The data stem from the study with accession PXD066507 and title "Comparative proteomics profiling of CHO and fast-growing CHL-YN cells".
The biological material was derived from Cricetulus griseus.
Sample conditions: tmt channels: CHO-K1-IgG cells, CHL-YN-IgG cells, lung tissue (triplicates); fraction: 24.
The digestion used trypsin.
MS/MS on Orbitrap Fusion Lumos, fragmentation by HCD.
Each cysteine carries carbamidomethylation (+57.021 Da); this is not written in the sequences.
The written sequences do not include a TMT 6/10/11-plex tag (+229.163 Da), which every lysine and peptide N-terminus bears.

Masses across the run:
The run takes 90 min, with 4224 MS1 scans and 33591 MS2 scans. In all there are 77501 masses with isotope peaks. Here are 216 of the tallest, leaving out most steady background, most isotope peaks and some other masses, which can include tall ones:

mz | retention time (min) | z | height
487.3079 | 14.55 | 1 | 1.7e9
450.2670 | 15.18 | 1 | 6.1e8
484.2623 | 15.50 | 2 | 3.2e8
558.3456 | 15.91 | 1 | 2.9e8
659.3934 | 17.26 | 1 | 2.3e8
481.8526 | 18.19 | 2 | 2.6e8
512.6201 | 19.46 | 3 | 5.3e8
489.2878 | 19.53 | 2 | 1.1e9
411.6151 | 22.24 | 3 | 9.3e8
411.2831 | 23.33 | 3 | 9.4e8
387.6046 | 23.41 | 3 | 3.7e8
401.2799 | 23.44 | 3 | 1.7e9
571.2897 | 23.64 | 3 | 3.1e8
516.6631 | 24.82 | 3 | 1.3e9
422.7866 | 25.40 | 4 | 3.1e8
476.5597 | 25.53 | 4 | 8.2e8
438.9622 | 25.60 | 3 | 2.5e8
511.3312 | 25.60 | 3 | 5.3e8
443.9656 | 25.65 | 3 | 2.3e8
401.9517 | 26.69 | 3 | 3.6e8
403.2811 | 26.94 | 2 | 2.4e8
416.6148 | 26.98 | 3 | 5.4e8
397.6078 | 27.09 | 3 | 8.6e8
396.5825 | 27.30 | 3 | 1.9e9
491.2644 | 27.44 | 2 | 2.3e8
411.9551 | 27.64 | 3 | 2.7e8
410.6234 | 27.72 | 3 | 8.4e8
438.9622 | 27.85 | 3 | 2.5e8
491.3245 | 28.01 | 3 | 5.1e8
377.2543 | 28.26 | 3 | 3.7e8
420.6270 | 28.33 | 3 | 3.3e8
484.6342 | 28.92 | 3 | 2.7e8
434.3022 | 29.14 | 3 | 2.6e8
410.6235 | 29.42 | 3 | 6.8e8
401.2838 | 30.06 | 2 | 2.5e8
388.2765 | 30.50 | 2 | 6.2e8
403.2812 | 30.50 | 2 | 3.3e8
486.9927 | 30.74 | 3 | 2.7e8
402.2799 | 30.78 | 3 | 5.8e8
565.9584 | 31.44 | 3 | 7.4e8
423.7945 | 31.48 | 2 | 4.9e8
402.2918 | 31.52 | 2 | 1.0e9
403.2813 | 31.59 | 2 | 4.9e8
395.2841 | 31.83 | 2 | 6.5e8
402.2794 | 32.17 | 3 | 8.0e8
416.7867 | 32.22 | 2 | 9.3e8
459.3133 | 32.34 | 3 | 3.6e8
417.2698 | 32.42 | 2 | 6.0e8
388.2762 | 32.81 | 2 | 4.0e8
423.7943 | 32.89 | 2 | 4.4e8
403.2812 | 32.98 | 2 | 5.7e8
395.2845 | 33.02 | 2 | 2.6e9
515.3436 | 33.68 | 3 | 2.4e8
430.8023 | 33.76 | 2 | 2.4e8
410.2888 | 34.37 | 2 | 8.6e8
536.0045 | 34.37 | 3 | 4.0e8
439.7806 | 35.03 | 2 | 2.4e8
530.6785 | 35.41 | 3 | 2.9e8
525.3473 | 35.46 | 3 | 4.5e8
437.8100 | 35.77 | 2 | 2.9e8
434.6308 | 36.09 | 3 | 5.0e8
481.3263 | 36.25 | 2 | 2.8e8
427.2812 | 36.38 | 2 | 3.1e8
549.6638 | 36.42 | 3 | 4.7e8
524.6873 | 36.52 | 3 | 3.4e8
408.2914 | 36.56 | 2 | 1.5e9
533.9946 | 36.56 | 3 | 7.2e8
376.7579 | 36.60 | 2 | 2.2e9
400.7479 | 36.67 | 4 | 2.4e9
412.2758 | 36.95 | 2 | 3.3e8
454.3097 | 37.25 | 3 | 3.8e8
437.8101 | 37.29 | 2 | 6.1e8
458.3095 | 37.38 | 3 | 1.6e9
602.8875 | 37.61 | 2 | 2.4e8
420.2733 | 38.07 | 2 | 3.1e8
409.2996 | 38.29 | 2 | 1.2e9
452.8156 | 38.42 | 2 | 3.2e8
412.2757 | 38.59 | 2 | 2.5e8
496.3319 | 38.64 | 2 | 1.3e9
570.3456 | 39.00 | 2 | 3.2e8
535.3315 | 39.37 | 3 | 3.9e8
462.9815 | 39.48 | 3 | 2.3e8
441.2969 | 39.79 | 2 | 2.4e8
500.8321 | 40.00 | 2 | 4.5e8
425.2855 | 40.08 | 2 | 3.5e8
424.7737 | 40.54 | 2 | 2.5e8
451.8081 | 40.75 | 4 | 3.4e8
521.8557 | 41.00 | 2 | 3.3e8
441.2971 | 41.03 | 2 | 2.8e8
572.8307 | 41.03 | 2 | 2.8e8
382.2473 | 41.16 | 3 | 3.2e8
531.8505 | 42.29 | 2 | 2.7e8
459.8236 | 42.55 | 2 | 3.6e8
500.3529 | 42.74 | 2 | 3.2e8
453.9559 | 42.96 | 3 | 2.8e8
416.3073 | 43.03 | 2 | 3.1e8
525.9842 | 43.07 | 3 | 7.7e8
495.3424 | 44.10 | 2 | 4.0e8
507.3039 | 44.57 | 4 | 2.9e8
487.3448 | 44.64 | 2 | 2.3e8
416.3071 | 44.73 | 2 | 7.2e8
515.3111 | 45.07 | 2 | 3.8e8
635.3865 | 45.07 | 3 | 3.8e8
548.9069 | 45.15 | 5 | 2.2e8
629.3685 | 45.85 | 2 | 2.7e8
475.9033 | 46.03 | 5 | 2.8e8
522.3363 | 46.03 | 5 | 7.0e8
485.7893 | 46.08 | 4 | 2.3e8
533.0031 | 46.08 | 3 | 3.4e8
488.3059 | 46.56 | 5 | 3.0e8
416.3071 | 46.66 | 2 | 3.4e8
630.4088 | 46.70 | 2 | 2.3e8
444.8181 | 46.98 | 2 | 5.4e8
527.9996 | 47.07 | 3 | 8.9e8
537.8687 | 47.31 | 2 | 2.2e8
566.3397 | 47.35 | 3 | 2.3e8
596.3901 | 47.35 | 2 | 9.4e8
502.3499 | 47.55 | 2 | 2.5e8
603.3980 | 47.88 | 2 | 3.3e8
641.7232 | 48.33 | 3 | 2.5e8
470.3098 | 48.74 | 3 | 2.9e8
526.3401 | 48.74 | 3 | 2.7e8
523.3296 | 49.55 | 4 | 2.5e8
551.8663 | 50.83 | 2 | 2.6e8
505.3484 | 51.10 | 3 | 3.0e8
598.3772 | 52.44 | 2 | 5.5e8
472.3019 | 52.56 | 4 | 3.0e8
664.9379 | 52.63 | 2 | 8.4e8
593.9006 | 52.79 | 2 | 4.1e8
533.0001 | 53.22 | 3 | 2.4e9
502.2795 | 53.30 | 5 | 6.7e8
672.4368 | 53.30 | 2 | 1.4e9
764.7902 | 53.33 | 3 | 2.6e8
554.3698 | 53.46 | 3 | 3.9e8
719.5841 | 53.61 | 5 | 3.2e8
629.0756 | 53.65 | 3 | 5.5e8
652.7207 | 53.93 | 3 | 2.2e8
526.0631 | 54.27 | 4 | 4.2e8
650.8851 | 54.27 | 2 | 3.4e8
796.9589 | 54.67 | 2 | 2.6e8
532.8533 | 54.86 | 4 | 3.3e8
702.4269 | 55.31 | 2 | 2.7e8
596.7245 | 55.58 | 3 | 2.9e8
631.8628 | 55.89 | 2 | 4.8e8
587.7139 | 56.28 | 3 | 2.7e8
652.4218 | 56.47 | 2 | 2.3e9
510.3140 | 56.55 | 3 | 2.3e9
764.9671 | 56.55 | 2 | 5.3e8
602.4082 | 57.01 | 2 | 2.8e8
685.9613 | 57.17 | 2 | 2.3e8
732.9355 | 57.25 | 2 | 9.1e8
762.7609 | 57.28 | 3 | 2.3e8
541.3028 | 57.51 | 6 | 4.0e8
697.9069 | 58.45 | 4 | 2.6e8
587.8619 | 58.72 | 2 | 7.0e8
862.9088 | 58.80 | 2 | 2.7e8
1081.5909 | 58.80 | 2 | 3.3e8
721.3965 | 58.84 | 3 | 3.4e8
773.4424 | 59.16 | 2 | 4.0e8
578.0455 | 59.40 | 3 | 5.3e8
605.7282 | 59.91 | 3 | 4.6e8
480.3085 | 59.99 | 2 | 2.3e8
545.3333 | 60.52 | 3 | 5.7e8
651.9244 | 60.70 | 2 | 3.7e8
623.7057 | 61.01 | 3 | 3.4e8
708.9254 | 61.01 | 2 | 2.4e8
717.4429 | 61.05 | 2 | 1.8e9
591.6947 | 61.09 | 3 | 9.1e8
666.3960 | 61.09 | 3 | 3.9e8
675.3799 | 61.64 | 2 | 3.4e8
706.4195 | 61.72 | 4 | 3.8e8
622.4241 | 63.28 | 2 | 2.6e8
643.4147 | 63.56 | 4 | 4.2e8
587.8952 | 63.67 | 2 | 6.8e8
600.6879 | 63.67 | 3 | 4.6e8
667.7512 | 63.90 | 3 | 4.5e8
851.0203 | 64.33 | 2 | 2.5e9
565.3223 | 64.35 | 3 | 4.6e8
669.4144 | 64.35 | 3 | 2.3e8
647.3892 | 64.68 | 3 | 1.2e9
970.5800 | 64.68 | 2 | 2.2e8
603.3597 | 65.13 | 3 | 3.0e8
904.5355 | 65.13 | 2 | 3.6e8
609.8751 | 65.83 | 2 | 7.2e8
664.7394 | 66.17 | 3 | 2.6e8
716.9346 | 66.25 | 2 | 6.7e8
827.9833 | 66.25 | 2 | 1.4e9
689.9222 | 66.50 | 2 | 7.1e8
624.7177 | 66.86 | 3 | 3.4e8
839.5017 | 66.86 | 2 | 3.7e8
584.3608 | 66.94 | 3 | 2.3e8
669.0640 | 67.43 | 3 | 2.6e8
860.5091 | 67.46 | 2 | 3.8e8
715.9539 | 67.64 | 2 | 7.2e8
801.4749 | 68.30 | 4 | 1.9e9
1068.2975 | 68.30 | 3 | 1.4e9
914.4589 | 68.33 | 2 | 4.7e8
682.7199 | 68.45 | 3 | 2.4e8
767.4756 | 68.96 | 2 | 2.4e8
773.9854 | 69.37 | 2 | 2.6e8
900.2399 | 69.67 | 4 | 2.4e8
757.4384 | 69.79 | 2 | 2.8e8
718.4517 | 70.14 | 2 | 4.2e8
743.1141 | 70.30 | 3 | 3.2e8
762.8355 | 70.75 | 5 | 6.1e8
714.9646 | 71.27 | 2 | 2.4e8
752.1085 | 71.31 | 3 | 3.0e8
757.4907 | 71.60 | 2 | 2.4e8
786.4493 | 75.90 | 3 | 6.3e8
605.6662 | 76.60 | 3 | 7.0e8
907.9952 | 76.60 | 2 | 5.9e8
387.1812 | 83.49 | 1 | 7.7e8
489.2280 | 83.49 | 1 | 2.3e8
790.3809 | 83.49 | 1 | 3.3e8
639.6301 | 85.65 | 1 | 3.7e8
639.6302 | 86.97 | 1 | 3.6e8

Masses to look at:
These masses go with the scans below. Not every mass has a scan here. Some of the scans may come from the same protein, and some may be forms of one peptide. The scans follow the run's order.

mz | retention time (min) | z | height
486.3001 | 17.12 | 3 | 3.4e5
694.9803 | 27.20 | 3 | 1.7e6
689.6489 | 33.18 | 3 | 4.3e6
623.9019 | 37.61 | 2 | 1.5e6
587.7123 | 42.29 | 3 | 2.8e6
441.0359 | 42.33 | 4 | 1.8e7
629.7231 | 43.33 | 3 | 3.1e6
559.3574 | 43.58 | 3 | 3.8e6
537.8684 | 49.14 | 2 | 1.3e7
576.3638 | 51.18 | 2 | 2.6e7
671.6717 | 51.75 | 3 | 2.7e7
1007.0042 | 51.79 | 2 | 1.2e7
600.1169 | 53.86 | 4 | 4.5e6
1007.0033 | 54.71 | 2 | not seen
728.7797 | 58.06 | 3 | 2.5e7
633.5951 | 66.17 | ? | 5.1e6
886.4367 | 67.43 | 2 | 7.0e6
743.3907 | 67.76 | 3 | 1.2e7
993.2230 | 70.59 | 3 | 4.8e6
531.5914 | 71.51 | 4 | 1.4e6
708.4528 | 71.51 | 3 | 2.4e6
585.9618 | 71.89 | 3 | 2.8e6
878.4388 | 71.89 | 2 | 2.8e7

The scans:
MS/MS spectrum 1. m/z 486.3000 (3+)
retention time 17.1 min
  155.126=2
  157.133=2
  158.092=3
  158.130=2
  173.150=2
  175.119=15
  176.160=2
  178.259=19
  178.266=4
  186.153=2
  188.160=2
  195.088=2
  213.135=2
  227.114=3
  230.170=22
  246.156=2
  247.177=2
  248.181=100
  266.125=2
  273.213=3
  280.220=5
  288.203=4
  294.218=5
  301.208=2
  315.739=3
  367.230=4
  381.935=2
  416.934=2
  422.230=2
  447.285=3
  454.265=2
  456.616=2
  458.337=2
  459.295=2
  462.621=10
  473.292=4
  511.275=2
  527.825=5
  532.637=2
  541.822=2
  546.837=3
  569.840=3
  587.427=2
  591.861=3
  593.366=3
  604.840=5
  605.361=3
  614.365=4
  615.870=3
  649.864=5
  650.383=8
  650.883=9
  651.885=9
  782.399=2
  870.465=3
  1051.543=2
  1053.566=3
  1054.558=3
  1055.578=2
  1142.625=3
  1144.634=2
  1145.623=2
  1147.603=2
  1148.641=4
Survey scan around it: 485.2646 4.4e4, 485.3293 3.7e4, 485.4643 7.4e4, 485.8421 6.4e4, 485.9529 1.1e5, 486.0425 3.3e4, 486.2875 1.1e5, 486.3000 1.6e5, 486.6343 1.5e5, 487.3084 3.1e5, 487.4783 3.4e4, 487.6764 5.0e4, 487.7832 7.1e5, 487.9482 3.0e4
Candidates, best first: no confident match

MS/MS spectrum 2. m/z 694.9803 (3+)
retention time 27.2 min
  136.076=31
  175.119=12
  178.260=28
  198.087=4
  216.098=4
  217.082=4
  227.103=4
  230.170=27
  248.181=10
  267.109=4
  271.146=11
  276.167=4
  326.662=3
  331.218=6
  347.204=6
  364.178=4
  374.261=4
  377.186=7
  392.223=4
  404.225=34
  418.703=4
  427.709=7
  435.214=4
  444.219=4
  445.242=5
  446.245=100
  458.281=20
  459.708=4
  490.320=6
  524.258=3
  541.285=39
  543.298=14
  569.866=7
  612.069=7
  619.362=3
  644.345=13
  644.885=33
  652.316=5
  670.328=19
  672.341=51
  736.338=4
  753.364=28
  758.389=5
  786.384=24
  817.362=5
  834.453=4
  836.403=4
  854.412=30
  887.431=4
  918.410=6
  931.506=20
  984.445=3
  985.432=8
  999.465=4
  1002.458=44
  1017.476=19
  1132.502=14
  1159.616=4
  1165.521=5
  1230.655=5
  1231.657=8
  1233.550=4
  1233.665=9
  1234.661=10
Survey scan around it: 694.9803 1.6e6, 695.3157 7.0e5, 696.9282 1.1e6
Candidates, best first: {"TDPENTDYTM[Oxidation]EHGATR": "confident, 99%"}
Explained peaks: 175.119 y1, 276.167 y2, 347.204 y3, 404.225 y4, 541.285 y5, 271.146 y5^2+, 670.328 y6, 817.362 y7, 918.410 y8, 459.708 y8^2+, 331.218 b1, 446.245 b2, 543.298 b3, 672.341 b4, 786.384 b5, 887.431 b6, 1002.458 b7, 1165.521 b8, 524.258 y5-NH3, 652.316 y6-H2O, 326.662 y6-H2O^2+, 753.364 y7-CH4SO, 854.412 y8-CH4SO, 427.709 y8-CH4SO^2+, 1017.476 y9-CH4SO, 1132.502 y10-CH4SO, 1233.550 y11-CH4SO, 984.445 b7-H2O, 985.432 b7-NH3, 644.345 a4, 758.389 a5, 198.087 int(NT-H2O), 216.098 int(NT), 217.082 int(TD), 227.103 int(PE), 267.109 int(EH), 136.076 Imm-Y, 230.170 intact tag

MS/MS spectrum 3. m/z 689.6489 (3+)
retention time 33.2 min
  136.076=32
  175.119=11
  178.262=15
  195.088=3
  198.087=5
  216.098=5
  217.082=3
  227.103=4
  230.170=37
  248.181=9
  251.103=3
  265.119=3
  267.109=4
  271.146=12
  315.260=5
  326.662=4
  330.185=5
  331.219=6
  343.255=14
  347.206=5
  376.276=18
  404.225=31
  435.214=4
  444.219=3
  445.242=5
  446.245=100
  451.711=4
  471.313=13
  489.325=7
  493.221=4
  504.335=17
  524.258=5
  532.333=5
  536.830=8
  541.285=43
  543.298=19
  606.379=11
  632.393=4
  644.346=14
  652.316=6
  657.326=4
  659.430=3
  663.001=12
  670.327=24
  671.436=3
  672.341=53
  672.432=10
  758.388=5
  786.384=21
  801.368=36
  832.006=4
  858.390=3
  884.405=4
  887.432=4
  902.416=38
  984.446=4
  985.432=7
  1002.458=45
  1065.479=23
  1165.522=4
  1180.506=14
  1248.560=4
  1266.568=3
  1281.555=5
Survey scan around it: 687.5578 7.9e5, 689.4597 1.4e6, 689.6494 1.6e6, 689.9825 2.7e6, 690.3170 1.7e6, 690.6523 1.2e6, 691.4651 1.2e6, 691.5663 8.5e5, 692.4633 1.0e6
Relative to scan 2, the neutral mass is about 15.99 Da lighter. The peaks in common include scan 2's b7, b8, y1, y3, y4, y5, y5^2+ and y6. Shifted by that mass, divided by the ion's charge: that scan's y7 to 801.368, y8 to 902.416, y8^2+ to 451.711.
Candidates, best first: {"TDPENTDYTMEHGATR": "confident, 99%"}
Explained peaks: 175.119 y1, 347.206 y3, 404.225 y4, 541.285 y5, 271.146 y5^2+, 670.327 y6, 801.368 y7, 902.416 y8, 451.711 y8^2+, 1065.479 y9, 1180.506 y10, 1281.555 y11, 331.219 b1, 446.245 b2, 543.298 b3, 672.341 b4, 786.384 b5, 887.432 b6, 1002.458 b7, 1165.522 b8, 1266.568 b9, 524.258 y5-NH3, 652.316 y6-H2O, 326.662 y6-H2O^2+, 884.405 y8-H2O, 984.446 b7-H2O, 985.432 b7-NH3, 1248.560 b9-H2O, 644.346 a4, 758.388 a5, 195.088 int(HG), 198.087 int(NT-H2O), 216.098 int(NT), 217.082 int(TD), 227.103 int(PE), 265.119 int(YT), 267.109 int(EH), 136.076 Imm-Y, 230.170 intact tag

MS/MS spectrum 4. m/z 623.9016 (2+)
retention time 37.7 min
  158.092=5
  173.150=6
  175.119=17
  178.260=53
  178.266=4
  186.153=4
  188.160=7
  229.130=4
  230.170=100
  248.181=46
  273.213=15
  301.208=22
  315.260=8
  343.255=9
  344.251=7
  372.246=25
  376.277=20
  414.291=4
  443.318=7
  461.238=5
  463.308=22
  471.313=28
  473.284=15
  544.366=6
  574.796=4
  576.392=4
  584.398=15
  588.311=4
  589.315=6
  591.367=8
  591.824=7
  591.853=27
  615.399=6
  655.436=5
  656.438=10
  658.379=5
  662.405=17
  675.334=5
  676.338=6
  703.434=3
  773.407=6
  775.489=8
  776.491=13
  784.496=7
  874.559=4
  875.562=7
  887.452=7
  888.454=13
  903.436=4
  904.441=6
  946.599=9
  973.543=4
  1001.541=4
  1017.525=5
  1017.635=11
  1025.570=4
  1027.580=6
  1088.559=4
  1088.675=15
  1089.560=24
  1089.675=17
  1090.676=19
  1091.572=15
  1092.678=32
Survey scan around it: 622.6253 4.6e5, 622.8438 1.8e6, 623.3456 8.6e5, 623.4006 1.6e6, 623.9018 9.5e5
Candidates, best first: {"AAVIAQSK via the M+1 peak": "confident, 99%"}
Explained peaks: 376.277 y1, 463.308 y2, 591.367 y3, 662.405 y4, 775.489 y5, 874.559 y6, 301.208 b1, 372.246 b2, 471.313 b3, 584.398 b4, 655.436 b5, 273.213 a1, 344.251 a2, 443.318 a3, 230.170 intact tag, 656.438 b5 13C, 776.491 y5 13C, 875.562 y6 13C

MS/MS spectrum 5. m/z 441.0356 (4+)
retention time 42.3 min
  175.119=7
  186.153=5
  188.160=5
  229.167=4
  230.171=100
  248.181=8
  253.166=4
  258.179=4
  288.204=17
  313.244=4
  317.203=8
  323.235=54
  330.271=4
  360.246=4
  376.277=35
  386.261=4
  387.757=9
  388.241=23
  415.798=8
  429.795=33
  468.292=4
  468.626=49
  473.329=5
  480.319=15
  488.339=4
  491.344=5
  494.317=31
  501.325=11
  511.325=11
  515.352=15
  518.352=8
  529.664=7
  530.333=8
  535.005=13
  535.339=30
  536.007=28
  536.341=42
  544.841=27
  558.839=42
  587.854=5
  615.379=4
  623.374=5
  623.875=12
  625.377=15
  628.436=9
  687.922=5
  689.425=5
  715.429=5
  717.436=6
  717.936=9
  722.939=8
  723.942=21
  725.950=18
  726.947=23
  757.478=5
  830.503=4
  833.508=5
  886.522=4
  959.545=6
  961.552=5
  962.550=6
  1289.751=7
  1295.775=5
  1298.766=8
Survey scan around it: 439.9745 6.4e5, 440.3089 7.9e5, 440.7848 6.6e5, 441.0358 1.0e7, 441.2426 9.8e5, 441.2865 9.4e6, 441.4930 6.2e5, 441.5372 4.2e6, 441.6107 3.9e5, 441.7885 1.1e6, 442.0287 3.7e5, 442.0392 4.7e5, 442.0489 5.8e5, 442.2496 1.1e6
Candidates, best first: {"SALKEELRK": "confident, 99%"}
Explained peaks: 376.277 y1, 323.235 y3^2+, 387.757 y4^2+, 317.203 b1, 388.241 b2, 501.325 b3, 429.795 b4^2+, 494.317 b5^2+, 558.839 b6^2+, 615.379 b7^2+, 515.352 y2-NH3, 258.179 y2-NH3^2+, 628.436 y3-NH3, 757.478 y4-NH3, 886.522 y5-NH3, 360.246 a2, 473.329 a3, 230.171 intact tag

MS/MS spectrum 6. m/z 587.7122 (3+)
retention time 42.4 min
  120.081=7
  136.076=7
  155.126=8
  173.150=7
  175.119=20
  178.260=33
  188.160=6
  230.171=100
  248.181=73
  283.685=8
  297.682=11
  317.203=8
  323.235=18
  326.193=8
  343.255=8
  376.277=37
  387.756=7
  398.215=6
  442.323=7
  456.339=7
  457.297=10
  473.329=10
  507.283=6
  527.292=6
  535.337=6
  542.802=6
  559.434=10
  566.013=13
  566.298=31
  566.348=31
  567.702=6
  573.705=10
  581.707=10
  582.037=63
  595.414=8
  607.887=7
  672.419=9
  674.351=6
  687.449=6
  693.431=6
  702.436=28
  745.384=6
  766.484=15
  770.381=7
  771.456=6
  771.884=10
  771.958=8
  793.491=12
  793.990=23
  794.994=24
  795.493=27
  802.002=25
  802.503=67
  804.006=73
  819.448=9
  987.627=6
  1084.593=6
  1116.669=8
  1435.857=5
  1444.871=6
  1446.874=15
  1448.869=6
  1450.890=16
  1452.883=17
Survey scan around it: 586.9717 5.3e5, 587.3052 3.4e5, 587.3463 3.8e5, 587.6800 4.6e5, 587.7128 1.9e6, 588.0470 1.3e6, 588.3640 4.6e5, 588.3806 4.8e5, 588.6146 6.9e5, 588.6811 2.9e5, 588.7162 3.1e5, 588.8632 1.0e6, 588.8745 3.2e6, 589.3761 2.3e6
The same neutral mass as scan 5, at another charge and at about the same time. The peaks in common include that scan's b1, y1, y3^2+ and y4^2+.
Candidates, best first: {"SALKEELRK": "confident, 99%"}
Explained peaks: 376.277 y1, 323.235 y3^2+, 387.756 y4^2+, 687.449 y7^2+, 317.203 b1, 987.627 b5, 1116.669 b6, 693.431 b8^2+, 473.329 a3, 581.707 precursor-H2O^3+, 582.037 precursor-NH3^3+, 230.171 intact tag

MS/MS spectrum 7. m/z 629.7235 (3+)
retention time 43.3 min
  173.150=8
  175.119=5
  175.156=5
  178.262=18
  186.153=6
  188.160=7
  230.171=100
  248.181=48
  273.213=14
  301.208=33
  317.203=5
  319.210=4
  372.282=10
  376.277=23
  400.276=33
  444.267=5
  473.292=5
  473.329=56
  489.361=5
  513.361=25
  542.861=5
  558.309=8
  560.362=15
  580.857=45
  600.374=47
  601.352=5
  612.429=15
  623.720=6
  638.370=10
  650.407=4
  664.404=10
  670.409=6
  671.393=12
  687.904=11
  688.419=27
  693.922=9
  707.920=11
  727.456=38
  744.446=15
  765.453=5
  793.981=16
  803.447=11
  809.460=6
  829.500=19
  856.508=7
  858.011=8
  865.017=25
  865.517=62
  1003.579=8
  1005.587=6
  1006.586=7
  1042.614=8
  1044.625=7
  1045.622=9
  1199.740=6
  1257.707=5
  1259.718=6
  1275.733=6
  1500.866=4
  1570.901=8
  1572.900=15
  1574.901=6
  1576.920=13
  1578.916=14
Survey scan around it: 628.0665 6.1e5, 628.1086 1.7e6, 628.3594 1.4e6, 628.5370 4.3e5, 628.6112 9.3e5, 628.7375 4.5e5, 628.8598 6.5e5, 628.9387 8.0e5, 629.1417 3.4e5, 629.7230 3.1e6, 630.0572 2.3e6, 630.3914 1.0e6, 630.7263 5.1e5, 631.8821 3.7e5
Candidates, best first: {"AVLVDKDQSPK": "confident, 99%"}
Explained peaks: 376.277 y1, 473.329 y2, 560.362 y3, 688.419 y4, 803.447 y5, 580.857 y6^2+, 1275.733 y7, 638.370 y7^2+, 687.904 y8^2+, 744.446 y9^2+, 793.981 y10^2+, 301.208 b1, 400.276 b2, 513.361 b3, 612.429 b4, 727.456 b5, 542.861 b6^2+, 1199.740 b7, 600.374 b7^2+, 664.404 b8^2+, 707.920 b9^2+, 670.409 y4-H2O, 671.393 y4-NH3, 273.213 a1, 372.282 a2, 623.720 precursor-H2O^3+, 473.292 int(DK), 601.352 int(KDQ), 230.171 intact tag

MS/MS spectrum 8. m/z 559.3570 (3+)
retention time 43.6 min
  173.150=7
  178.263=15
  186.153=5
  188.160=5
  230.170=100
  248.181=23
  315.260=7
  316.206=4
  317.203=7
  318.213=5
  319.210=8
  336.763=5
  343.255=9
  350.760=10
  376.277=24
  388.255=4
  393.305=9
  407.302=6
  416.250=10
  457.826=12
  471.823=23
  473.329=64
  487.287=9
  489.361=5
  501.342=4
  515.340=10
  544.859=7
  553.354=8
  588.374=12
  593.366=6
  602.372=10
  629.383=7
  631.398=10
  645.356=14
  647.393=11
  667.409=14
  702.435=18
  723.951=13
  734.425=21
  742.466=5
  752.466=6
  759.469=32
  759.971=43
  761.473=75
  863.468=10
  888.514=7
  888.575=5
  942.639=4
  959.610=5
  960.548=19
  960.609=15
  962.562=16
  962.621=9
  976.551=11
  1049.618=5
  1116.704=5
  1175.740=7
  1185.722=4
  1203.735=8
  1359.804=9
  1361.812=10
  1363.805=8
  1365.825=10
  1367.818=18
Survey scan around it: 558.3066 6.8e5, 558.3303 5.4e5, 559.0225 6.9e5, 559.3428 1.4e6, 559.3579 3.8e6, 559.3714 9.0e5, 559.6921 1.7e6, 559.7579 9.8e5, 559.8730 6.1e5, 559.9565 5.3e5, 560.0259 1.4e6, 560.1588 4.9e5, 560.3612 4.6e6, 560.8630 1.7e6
Candidates, best first: {"LKLESSSPK": "confident, 99%"}
Explained peaks: 376.277 y1, 473.329 y2, 647.393 y4, 734.425 y5, 863.468 y6, 976.551 y7, 667.409 y8^2+, 343.255 b1, 350.760 b2^2+, 407.302 b3^2+, 942.639 b4, 471.823 b4^2+, 515.340 b5^2+, 1116.704 b6, 1203.735 b7, 602.372 b7^2+, 629.383 y4-H2O, 1185.722 b7-H2O, 593.366 b7-H2O^2+, 315.260 a1, 1175.740 a7, 553.354 precursor-H2O^3+, 230.170 intact tag

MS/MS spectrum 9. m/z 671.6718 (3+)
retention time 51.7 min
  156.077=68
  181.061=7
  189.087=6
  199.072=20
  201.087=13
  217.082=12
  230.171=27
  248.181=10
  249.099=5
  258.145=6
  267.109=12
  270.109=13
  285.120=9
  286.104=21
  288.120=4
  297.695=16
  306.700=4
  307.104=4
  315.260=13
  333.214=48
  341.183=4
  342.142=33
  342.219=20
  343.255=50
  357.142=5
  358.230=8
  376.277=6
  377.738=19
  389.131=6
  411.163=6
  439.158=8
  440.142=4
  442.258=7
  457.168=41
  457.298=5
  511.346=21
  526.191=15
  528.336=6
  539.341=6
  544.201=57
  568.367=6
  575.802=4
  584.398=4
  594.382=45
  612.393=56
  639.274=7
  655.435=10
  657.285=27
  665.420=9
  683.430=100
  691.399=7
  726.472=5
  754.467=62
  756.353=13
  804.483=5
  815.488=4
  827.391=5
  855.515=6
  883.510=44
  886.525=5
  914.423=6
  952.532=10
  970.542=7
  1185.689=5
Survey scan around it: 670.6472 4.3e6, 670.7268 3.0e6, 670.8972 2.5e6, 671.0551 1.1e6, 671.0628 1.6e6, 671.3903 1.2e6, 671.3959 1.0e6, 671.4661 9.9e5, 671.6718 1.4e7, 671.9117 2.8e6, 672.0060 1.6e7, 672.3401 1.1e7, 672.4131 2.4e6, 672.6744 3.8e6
Candidates, best first: {"LPATAAESESAVISN[Deamidated]GEH": "confident, 99%"}
Explained peaks: 156.077 y1, 285.120 y2, 342.142 y3, 457.168 y4, 544.201 y5, 657.285 y6, 756.353 y7, 827.391 y8, 914.423 y9, 343.255 b1, 511.346 b3, 612.393 b4, 683.430 b5, 754.467 b6, 883.510 b7, 970.542 b8, 267.109 y2-H2O, 439.158 y4-H2O, 440.142 y4-NH3, 526.191 y5-H2O, 639.274 y6-H2O, 594.382 b4-H2O, 665.420 b5-H2O, 952.532 b8-H2O, 315.260 a1, 584.398 a4, 655.435 a5, 726.472 a6, 855.515 a7, 189.087 int(ES-CO), 199.072 int(ES-H2O), 201.087 int(AE), 217.082 int(ES), 258.145 int(SAV), 270.109 int(AES-H2O), 288.120 int(AES), 341.183 int(PATA), 389.131 int(SN[Deamidated]GE), 230.171 intact tag

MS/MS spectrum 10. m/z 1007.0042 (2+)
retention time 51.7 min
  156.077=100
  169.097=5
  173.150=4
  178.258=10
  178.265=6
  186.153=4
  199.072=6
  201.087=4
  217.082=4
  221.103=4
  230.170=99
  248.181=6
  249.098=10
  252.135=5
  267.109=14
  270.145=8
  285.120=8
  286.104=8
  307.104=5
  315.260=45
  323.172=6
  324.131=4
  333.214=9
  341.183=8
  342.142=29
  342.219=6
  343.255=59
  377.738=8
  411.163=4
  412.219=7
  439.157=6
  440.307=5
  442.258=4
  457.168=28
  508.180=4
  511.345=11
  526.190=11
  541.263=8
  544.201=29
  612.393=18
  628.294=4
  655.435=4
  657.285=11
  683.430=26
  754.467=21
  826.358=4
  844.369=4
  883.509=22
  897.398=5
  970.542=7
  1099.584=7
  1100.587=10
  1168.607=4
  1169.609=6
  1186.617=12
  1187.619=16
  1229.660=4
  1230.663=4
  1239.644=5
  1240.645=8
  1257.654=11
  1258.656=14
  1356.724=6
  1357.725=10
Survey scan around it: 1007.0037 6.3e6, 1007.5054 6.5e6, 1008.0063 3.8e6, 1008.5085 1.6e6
The same neutral mass as scan 9, in a different charge state and at about the same time. Shared peaks include that scan's b7, b8, y1, y2, y3, y4, y5 and y6.
Candidates, best first: {"LPATAAESESAVISN[Deamidated]GEH": "confident, 99%"}
Explained peaks: 156.077 y1, 285.120 y2, 342.142 y3, 457.168 y4, 544.201 y5, 657.285 y6, 343.255 b1, 440.307 b2, 511.345 b3, 612.393 b4, 683.430 b5, 754.467 b6, 883.509 b7, 970.542 b8, 1099.584 b9, 1186.617 b10, 1257.654 b11, 1356.724 b12, 267.109 y2-H2O, 324.131 y3-H2O, 439.157 y4-H2O, 526.190 y5-H2O, 897.398 y9-NH3, 1168.607 b10-H2O, 1239.644 b11-H2O, 315.260 a1, 655.435 a5, 1229.660 a11, 169.097 int(PA), 199.072 int(ES-H2O), 201.087 int(AE), 217.082 int(ES), 252.135 int(PAT-H2O), 270.145 int(PAT), 341.183 int(PATA), 412.219 int(PATAA), 541.263 int(PATAAE), 230.170 intact tag, 1187.619 b10 13C, 1230.663 a11 13C, 1240.645 b11-H2O 13C, 1258.656 b11 13C

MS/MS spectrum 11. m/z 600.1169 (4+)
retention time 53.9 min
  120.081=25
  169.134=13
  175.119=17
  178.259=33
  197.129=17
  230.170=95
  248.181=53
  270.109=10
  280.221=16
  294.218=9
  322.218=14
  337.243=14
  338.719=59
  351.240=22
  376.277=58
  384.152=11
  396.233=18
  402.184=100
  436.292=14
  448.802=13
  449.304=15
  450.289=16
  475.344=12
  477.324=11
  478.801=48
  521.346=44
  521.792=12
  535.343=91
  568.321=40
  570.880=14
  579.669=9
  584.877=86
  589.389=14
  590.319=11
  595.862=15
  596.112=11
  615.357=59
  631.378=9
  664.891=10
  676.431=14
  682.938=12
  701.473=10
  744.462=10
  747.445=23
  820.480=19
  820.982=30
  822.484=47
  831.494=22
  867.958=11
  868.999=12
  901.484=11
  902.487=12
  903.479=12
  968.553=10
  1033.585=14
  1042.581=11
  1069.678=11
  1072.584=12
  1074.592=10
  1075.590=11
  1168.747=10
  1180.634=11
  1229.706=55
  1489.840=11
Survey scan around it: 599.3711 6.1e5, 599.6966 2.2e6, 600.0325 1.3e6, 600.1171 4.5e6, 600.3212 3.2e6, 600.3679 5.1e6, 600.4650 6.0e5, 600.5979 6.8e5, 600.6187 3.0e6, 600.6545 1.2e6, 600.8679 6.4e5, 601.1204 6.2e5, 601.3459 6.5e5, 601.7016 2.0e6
Candidates, best first: {"KNPTGLVPVLEDSKGR": "confident, 99%"}
Explained peaks: 175.119 y1, 676.431 y4, 338.719 y4^2+, 396.233 y5^2+, 1033.585 y7, 1229.706 y9, 615.357 y9^2+, 664.891 y10^2+, 294.218 b1^2+, 701.473 b2, 351.240 b2^2+, 450.289 b4^2+, 478.801 b5^2+, 1069.678 b6, 535.343 b6^2+, 1168.747 b7, 584.877 b7^2+, 682.938 b9^2+, 902.487 y6-H2O, 903.479 y6-NH3, 595.862 precursor-NH3^4+, 230.170 intact tag, 596.112 precursor-NH3^4+ 13C

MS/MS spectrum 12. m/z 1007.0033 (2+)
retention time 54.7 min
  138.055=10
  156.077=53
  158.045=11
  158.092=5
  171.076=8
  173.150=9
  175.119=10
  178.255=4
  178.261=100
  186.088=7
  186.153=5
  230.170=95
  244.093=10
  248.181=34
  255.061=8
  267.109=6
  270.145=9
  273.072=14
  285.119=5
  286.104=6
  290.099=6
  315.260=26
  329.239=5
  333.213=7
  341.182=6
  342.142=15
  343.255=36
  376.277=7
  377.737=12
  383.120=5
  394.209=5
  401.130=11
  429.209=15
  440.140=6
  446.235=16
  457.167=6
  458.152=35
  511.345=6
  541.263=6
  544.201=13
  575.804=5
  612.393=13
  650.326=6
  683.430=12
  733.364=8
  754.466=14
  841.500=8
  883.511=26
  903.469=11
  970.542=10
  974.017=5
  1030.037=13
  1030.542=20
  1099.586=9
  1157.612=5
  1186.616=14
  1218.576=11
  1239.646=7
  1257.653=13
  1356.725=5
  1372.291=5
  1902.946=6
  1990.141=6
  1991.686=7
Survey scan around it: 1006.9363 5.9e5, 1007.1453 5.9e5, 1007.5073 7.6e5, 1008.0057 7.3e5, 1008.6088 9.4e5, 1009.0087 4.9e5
The same neutral mass as scan 9, in a different charge state, but 3 min later. Shared peaks include scan 9's b6, b7, b8, y1, y2, y3, y4 and y5.
Candidates, best first: {"LPATAAESESAVISN[Deamidated]GEH": "confident, 99%"}
Explained peaks: 156.077 y1, 285.119 y2, 342.142 y3, 457.167 y4, 544.201 y5, 343.255 b1, 511.345 b3, 612.393 b4, 683.430 b5, 754.466 b6, 883.511 b7, 970.542 b8, 1099.586 b9, 1186.616 b10, 1257.653 b11, 1356.725 b12, 267.109 y2-H2O, 440.140 y4-NH3, 1239.646 b11-H2O, 315.260 a1, 270.145 int(PAT), 341.182 int(PATA), 541.263 int(PATAAE), 230.170 intact tag

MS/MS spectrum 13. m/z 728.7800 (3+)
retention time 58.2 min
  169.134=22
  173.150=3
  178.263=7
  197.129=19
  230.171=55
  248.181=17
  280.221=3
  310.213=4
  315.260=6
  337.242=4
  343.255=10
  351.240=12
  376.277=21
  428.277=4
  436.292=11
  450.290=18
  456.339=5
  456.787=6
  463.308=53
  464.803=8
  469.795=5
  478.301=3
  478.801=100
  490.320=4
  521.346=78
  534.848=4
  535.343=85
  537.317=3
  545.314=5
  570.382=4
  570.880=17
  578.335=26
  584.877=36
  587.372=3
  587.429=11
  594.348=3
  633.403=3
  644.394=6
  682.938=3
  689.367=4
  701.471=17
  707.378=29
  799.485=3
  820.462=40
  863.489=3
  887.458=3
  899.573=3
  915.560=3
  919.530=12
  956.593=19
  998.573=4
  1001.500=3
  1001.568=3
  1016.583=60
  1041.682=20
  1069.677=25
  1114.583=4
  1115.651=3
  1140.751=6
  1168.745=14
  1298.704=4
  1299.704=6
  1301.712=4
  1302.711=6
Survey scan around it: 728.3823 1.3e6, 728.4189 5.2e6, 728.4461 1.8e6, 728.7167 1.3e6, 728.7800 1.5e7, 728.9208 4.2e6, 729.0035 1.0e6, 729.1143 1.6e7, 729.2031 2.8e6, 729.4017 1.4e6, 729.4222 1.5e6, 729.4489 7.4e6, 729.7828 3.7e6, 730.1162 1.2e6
Against scan 11, the neutral mass is about 213.12 Da lighter. Shared peaks include scan 11's b2^2+, b4^2+, b5^2+, b6, b6^2+, b7, b7^2+ and b9^2+. Shifted by that mass: that scan's y4 to 463.308 (y2 here), y7 to 820.462 (y5 here), y9 to 1016.583 (y7 here).
Candidates, best first: {"KNPTGLVPVLEDSK": "confident, 99%"}
Explained peaks: 376.277 y1, 463.308 y2, 578.335 y3, 707.378 y4, 820.462 y5, 919.530 y6, 1016.583 y7, 1115.651 y8, 587.429 b1, 701.471 b2, 351.240 b2^2+, 899.573 b4, 450.290 b4^2+, 956.593 b5, 478.801 b5^2+, 1069.677 b6, 535.343 b6^2+, 1168.745 b7, 584.877 b7^2+, 633.403 b8^2+, 682.938 b9^2+, 689.367 y4-H2O, 998.573 y7-H2O, 469.795 b5-H2O^2+, 1041.682 a6, 1140.751 a7, 169.134 int(VP-CO), 197.129 int(VP), 310.213 int(LVP), 230.171 intact tag

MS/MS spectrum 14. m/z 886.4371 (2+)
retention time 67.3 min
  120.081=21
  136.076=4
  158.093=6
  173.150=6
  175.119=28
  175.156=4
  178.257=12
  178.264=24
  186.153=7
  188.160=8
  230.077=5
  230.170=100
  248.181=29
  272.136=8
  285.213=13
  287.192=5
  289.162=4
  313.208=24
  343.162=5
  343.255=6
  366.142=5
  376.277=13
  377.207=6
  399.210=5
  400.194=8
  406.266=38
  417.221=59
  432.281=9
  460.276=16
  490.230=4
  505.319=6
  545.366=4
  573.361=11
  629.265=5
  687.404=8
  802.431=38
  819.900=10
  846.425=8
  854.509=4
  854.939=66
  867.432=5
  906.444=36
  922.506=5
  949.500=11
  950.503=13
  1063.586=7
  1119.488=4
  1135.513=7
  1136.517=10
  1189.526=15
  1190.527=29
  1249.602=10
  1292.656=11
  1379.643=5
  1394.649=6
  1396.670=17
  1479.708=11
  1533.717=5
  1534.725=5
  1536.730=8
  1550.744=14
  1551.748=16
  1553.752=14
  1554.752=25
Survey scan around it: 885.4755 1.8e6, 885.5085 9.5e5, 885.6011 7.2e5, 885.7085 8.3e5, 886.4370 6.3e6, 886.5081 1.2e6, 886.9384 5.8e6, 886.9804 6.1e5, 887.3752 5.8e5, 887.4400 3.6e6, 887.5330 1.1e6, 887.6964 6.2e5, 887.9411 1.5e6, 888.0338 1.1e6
Candidates, best first: {"M[Oxidation]FLNDFLNDQNR": "confident, 99%"}
Explained peaks: 175.119 y1, 289.162 y2, 417.221 y3, 906.444 y7, 1135.513 y9, 377.207 b1, 158.093 y1-NH3, 272.136 y2-NH3, 399.210 y3-H2O, 400.194 y3-NH3, 629.265 y5-NH3, 460.276 b2-CH4SO, 573.361 b3-CH4SO, 687.404 b4-CH4SO, 802.431 b5-CH4SO, 949.500 b6-CH4SO, 343.162 int(LND), 490.230 int(FLND), 120.081 Imm-F, 230.170 intact tag

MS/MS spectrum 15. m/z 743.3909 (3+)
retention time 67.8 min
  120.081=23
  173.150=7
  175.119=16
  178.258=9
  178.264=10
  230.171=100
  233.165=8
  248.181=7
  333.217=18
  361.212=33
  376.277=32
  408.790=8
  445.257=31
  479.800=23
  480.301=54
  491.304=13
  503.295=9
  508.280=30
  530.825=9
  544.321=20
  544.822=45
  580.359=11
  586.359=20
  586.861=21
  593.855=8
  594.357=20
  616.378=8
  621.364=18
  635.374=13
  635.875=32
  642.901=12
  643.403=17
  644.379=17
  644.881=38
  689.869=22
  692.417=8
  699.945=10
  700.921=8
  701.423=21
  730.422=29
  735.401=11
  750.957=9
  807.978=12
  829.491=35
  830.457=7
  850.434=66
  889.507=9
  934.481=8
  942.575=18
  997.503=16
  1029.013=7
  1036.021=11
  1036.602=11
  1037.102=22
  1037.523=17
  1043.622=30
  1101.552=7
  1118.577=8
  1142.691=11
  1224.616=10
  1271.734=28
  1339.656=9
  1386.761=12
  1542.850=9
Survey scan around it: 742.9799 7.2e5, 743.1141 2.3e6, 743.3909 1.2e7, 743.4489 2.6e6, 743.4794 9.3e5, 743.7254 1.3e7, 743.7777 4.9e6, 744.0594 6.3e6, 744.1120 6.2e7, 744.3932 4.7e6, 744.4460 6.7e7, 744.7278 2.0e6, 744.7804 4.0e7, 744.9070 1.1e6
Candidates, best first: {"MFLNDFLNDQNRDK": "confident, 99%"}
Explained peaks: 376.277 y1, 491.304 y2, 889.507 y5, 445.257 y5^2+, 1118.577 y7, 689.869 y9^2+, 934.481 y13^2+, 361.212 b1, 508.280 b2, 621.364 b3, 735.401 b4, 850.434 b5, 997.503 b6, 1339.656 b9, 1101.552 y7-NH3, 333.217 a1, 120.081 Imm-F, 230.171 intact tag
Another precursor seems to contribute: TKGVDEVTIVNILTNR [z=3] - 175.119 y1, 503.295 y4, 616.378 y5, 730.422 y6, 829.491 y7, 942.575 y8, 1043.622 y9, 1142.691 y10, 1271.734 y11, 1386.761 y12, 1542.850 y14

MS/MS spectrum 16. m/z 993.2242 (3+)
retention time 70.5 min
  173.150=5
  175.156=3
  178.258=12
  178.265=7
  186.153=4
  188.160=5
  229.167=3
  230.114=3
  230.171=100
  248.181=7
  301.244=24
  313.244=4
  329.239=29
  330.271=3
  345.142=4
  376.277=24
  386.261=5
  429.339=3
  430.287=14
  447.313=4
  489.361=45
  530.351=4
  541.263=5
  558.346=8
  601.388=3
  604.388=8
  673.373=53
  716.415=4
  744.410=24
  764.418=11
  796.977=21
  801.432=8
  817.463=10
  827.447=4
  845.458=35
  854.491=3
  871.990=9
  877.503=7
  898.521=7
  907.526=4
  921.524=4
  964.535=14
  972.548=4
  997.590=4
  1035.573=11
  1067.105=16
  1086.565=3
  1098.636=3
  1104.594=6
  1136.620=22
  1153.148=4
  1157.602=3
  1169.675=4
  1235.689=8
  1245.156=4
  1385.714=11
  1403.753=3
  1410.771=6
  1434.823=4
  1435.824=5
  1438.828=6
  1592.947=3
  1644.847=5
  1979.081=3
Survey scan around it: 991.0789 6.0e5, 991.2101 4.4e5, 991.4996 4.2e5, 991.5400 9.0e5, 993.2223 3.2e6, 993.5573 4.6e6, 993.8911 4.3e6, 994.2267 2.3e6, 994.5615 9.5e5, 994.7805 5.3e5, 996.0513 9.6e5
Candidates, best first: {"VTQDATPGSALDKVTASLCDLK": "confident, 99%"}
Explained peaks: 376.277 y1, 489.361 y2, 604.388 y3, 764.418 y4, 877.503 y5, 964.535 y6, 1035.573 y7, 1136.620 y8, 1235.689 y9, 1592.947 y10, 796.977 y10^2+, 854.491 y11^2+, 1067.105 y16^2+, 1153.148 y18^2+, 329.239 b1, 430.287 b2, 558.346 b3, 673.373 b4, 744.410 b5, 845.458 b6, 1086.565 b9, 1157.602 b10, 1385.714 b12, 871.990 b13^2+, 921.524 b14^2+, 1245.156 b20^2+, 827.447 b6-H2O, 301.244 a1, 530.351 a3, 716.415 a5, 817.463 a6, 230.114 int(TQ), 345.142 int(TQD), 541.263 int(PGSALD), 230.171 intact tag

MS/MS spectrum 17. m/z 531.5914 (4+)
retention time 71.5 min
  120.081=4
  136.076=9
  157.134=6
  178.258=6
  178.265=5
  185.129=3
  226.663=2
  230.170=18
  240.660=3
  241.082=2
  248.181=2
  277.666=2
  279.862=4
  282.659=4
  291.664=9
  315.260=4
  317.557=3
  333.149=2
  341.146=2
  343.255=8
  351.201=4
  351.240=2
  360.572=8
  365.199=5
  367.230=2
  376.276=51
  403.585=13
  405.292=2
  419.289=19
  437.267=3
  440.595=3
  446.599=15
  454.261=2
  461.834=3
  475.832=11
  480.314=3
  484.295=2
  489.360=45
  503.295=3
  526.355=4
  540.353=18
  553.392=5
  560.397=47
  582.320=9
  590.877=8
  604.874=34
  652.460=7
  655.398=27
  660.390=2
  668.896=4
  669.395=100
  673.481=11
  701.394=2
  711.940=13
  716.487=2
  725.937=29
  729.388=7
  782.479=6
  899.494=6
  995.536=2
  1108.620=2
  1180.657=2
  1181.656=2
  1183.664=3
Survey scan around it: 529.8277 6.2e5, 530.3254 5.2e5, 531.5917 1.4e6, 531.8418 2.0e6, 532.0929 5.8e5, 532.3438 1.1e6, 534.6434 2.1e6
Candidates, best first: {"LHKLEEELLALK": "confident, 99%"}
Explained peaks: 376.276 y1, 489.360 y2, 560.397 y3, 673.481 y4, 343.255 b1, 480.314 b2, 240.660 b2^2+, 419.289 b3^2+, 279.862 b3^3+, 475.832 b4^2+, 317.557 b4^3+, 540.353 b5^2+, 360.572 b5^3+, 604.874 b6^2+, 403.585 b6^3+, 669.395 b7^2+, 446.599 b7^3+, 725.937 b8^2+, 484.295 b8^3+, 782.479 b9^2+, 660.390 b7-H2O^2+, 315.260 a1, 157.134 int(LA-CO), 185.129 int(LA), 230.170 intact tag

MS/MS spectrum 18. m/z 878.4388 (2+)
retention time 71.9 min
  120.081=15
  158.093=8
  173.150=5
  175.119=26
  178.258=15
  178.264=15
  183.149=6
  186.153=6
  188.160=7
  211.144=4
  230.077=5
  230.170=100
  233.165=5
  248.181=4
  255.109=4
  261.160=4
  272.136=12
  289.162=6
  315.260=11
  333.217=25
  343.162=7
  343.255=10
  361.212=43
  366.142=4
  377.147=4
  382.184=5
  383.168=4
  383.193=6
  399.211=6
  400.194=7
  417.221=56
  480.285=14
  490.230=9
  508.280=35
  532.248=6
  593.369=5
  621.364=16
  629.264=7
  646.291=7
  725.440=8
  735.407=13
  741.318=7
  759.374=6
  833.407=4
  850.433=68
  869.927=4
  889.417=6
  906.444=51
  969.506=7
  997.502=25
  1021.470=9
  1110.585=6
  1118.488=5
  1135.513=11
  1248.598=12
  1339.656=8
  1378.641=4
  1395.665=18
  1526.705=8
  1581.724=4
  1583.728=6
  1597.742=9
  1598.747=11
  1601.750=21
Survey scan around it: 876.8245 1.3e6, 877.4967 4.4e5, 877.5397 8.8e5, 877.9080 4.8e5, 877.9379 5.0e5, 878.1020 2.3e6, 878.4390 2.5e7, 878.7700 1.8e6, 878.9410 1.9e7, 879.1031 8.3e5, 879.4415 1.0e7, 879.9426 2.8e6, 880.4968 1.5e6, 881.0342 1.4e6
Against scan 14, the neutral mass is about 16.00 Da lighter. The peaks in common include scan 14's y1, y2, y3, y7 and y9. Shifted by that mass: that scan's b1 to 361.212.
Candidates, best first: {"MFLNDFLNDQNR": "confident, 99%"}
Explained peaks: 175.119 y1, 289.162 y2, 417.221 y3, 532.248 y4, 646.291 y5, 759.374 y6, 906.444 y7, 1021.470 y8, 1135.513 y9, 1248.598 y10, 1395.665 y11, 361.212 b1, 508.280 b2, 621.364 b3, 735.407 b4, 850.433 b5, 997.502 b6, 1110.585 b7, 1339.656 b9, 158.093 y1-NH3, 272.136 y2-NH3, 399.211 y3-H2O, 400.194 y3-NH3, 629.264 y5-NH3, 889.417 y7-NH3, 1118.488 y9-NH3, 1378.641 y11-NH3, 833.407 b5-NH3, 333.217 a1, 480.285 a2, 593.369 a3, 969.506 a6, 869.927 precursor-NH3^2+, 230.077 int(ND), 233.165 int(FL-CO), 261.160 int(FL), 343.162 int(LND), 377.147 int(NDF), 490.230 int(FLND), 120.081 Imm-F, 230.170 intact tag

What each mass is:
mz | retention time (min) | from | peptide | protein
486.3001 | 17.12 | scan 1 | not assigned | -
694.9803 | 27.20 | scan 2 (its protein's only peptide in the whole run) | TDPENTDYTM[Oxidation]EHGATR | Yju2 (rests on one peptide)
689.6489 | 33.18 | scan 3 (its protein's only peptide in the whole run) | TDPENTDYTMEHGATR | Yju2 (rests on one peptide)
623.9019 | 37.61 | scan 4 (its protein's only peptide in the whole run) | AAVIAQSK via the M+1 peak | Rif1 (rests on one peptide)
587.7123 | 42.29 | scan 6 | SALKEELRK | Gsto1
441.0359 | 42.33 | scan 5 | SALKEELRK | Gsto1
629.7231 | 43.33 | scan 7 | AVLVDKDQSPK | Hibch
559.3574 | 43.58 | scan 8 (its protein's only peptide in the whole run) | LKLESSSPK | Rif1 (rests on one peptide)
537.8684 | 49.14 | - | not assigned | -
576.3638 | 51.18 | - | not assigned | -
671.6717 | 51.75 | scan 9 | LPATAAESESAVISN[Deamidated]GEH | HMGCS1
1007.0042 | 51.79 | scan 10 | LPATAAESESAVISN[Deamidated]GEH | HMGCS1
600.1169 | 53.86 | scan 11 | KNPTGLVPVLEDSKGR | Gsto1
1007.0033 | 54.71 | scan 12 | LPATAAESESAVISN[Deamidated]GEH | HMGCS1
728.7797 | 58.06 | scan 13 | KNPTGLVPVLEDSK | Gsto1
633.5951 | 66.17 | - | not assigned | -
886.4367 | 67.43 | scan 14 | M[Oxidation]FLNDFLNDQNR | HMGCS1
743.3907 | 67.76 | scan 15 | MFLNDFLNDQNRDK | HMGCS1
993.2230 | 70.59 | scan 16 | VTQDATPGSALDKVTASLCDLK | HMGCS1
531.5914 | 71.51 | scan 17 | LHKLEEELLALK | Hibch
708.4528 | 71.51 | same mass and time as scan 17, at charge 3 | LHKLEEELLALK | Hibch
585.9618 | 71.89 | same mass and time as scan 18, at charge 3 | MFLNDFLNDQNR | HMGCS1
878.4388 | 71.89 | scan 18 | MFLNDFLNDQNR | HMGCS1

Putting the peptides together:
- Scans 4 and 8: 2 peptides of Telomere-associated protein RIF1 (Rif1, A0A9J7G6T6). These scans cover residues 1026-1034 and 1983-1990 of its 2429 residues.
- Scans 5, 6, 11 and 13: 3 peptides of Glutathione S-transferase omega (Gsto1, A0A9J7FQF3). These scans cover residues 66-81 and 139-147 of its 240 residues.
- Scans 7 and 17: 2 peptides of 3-hydroxyisobutyryl-CoA hydrolase (Hibch, A0A8C2M4P8). These scans cover residues 221-232 and 347-357 of its 385 residues.
- Scans 9, 10, 12, 14, 15, 16 and 18: 4 peptides of Hydroxymethylglutaryl-CoA synthase, cytoplasmic (HMGCS1, P13704). These scans cover residues 278-291, 388-409 and 503-520 of its 520 residues.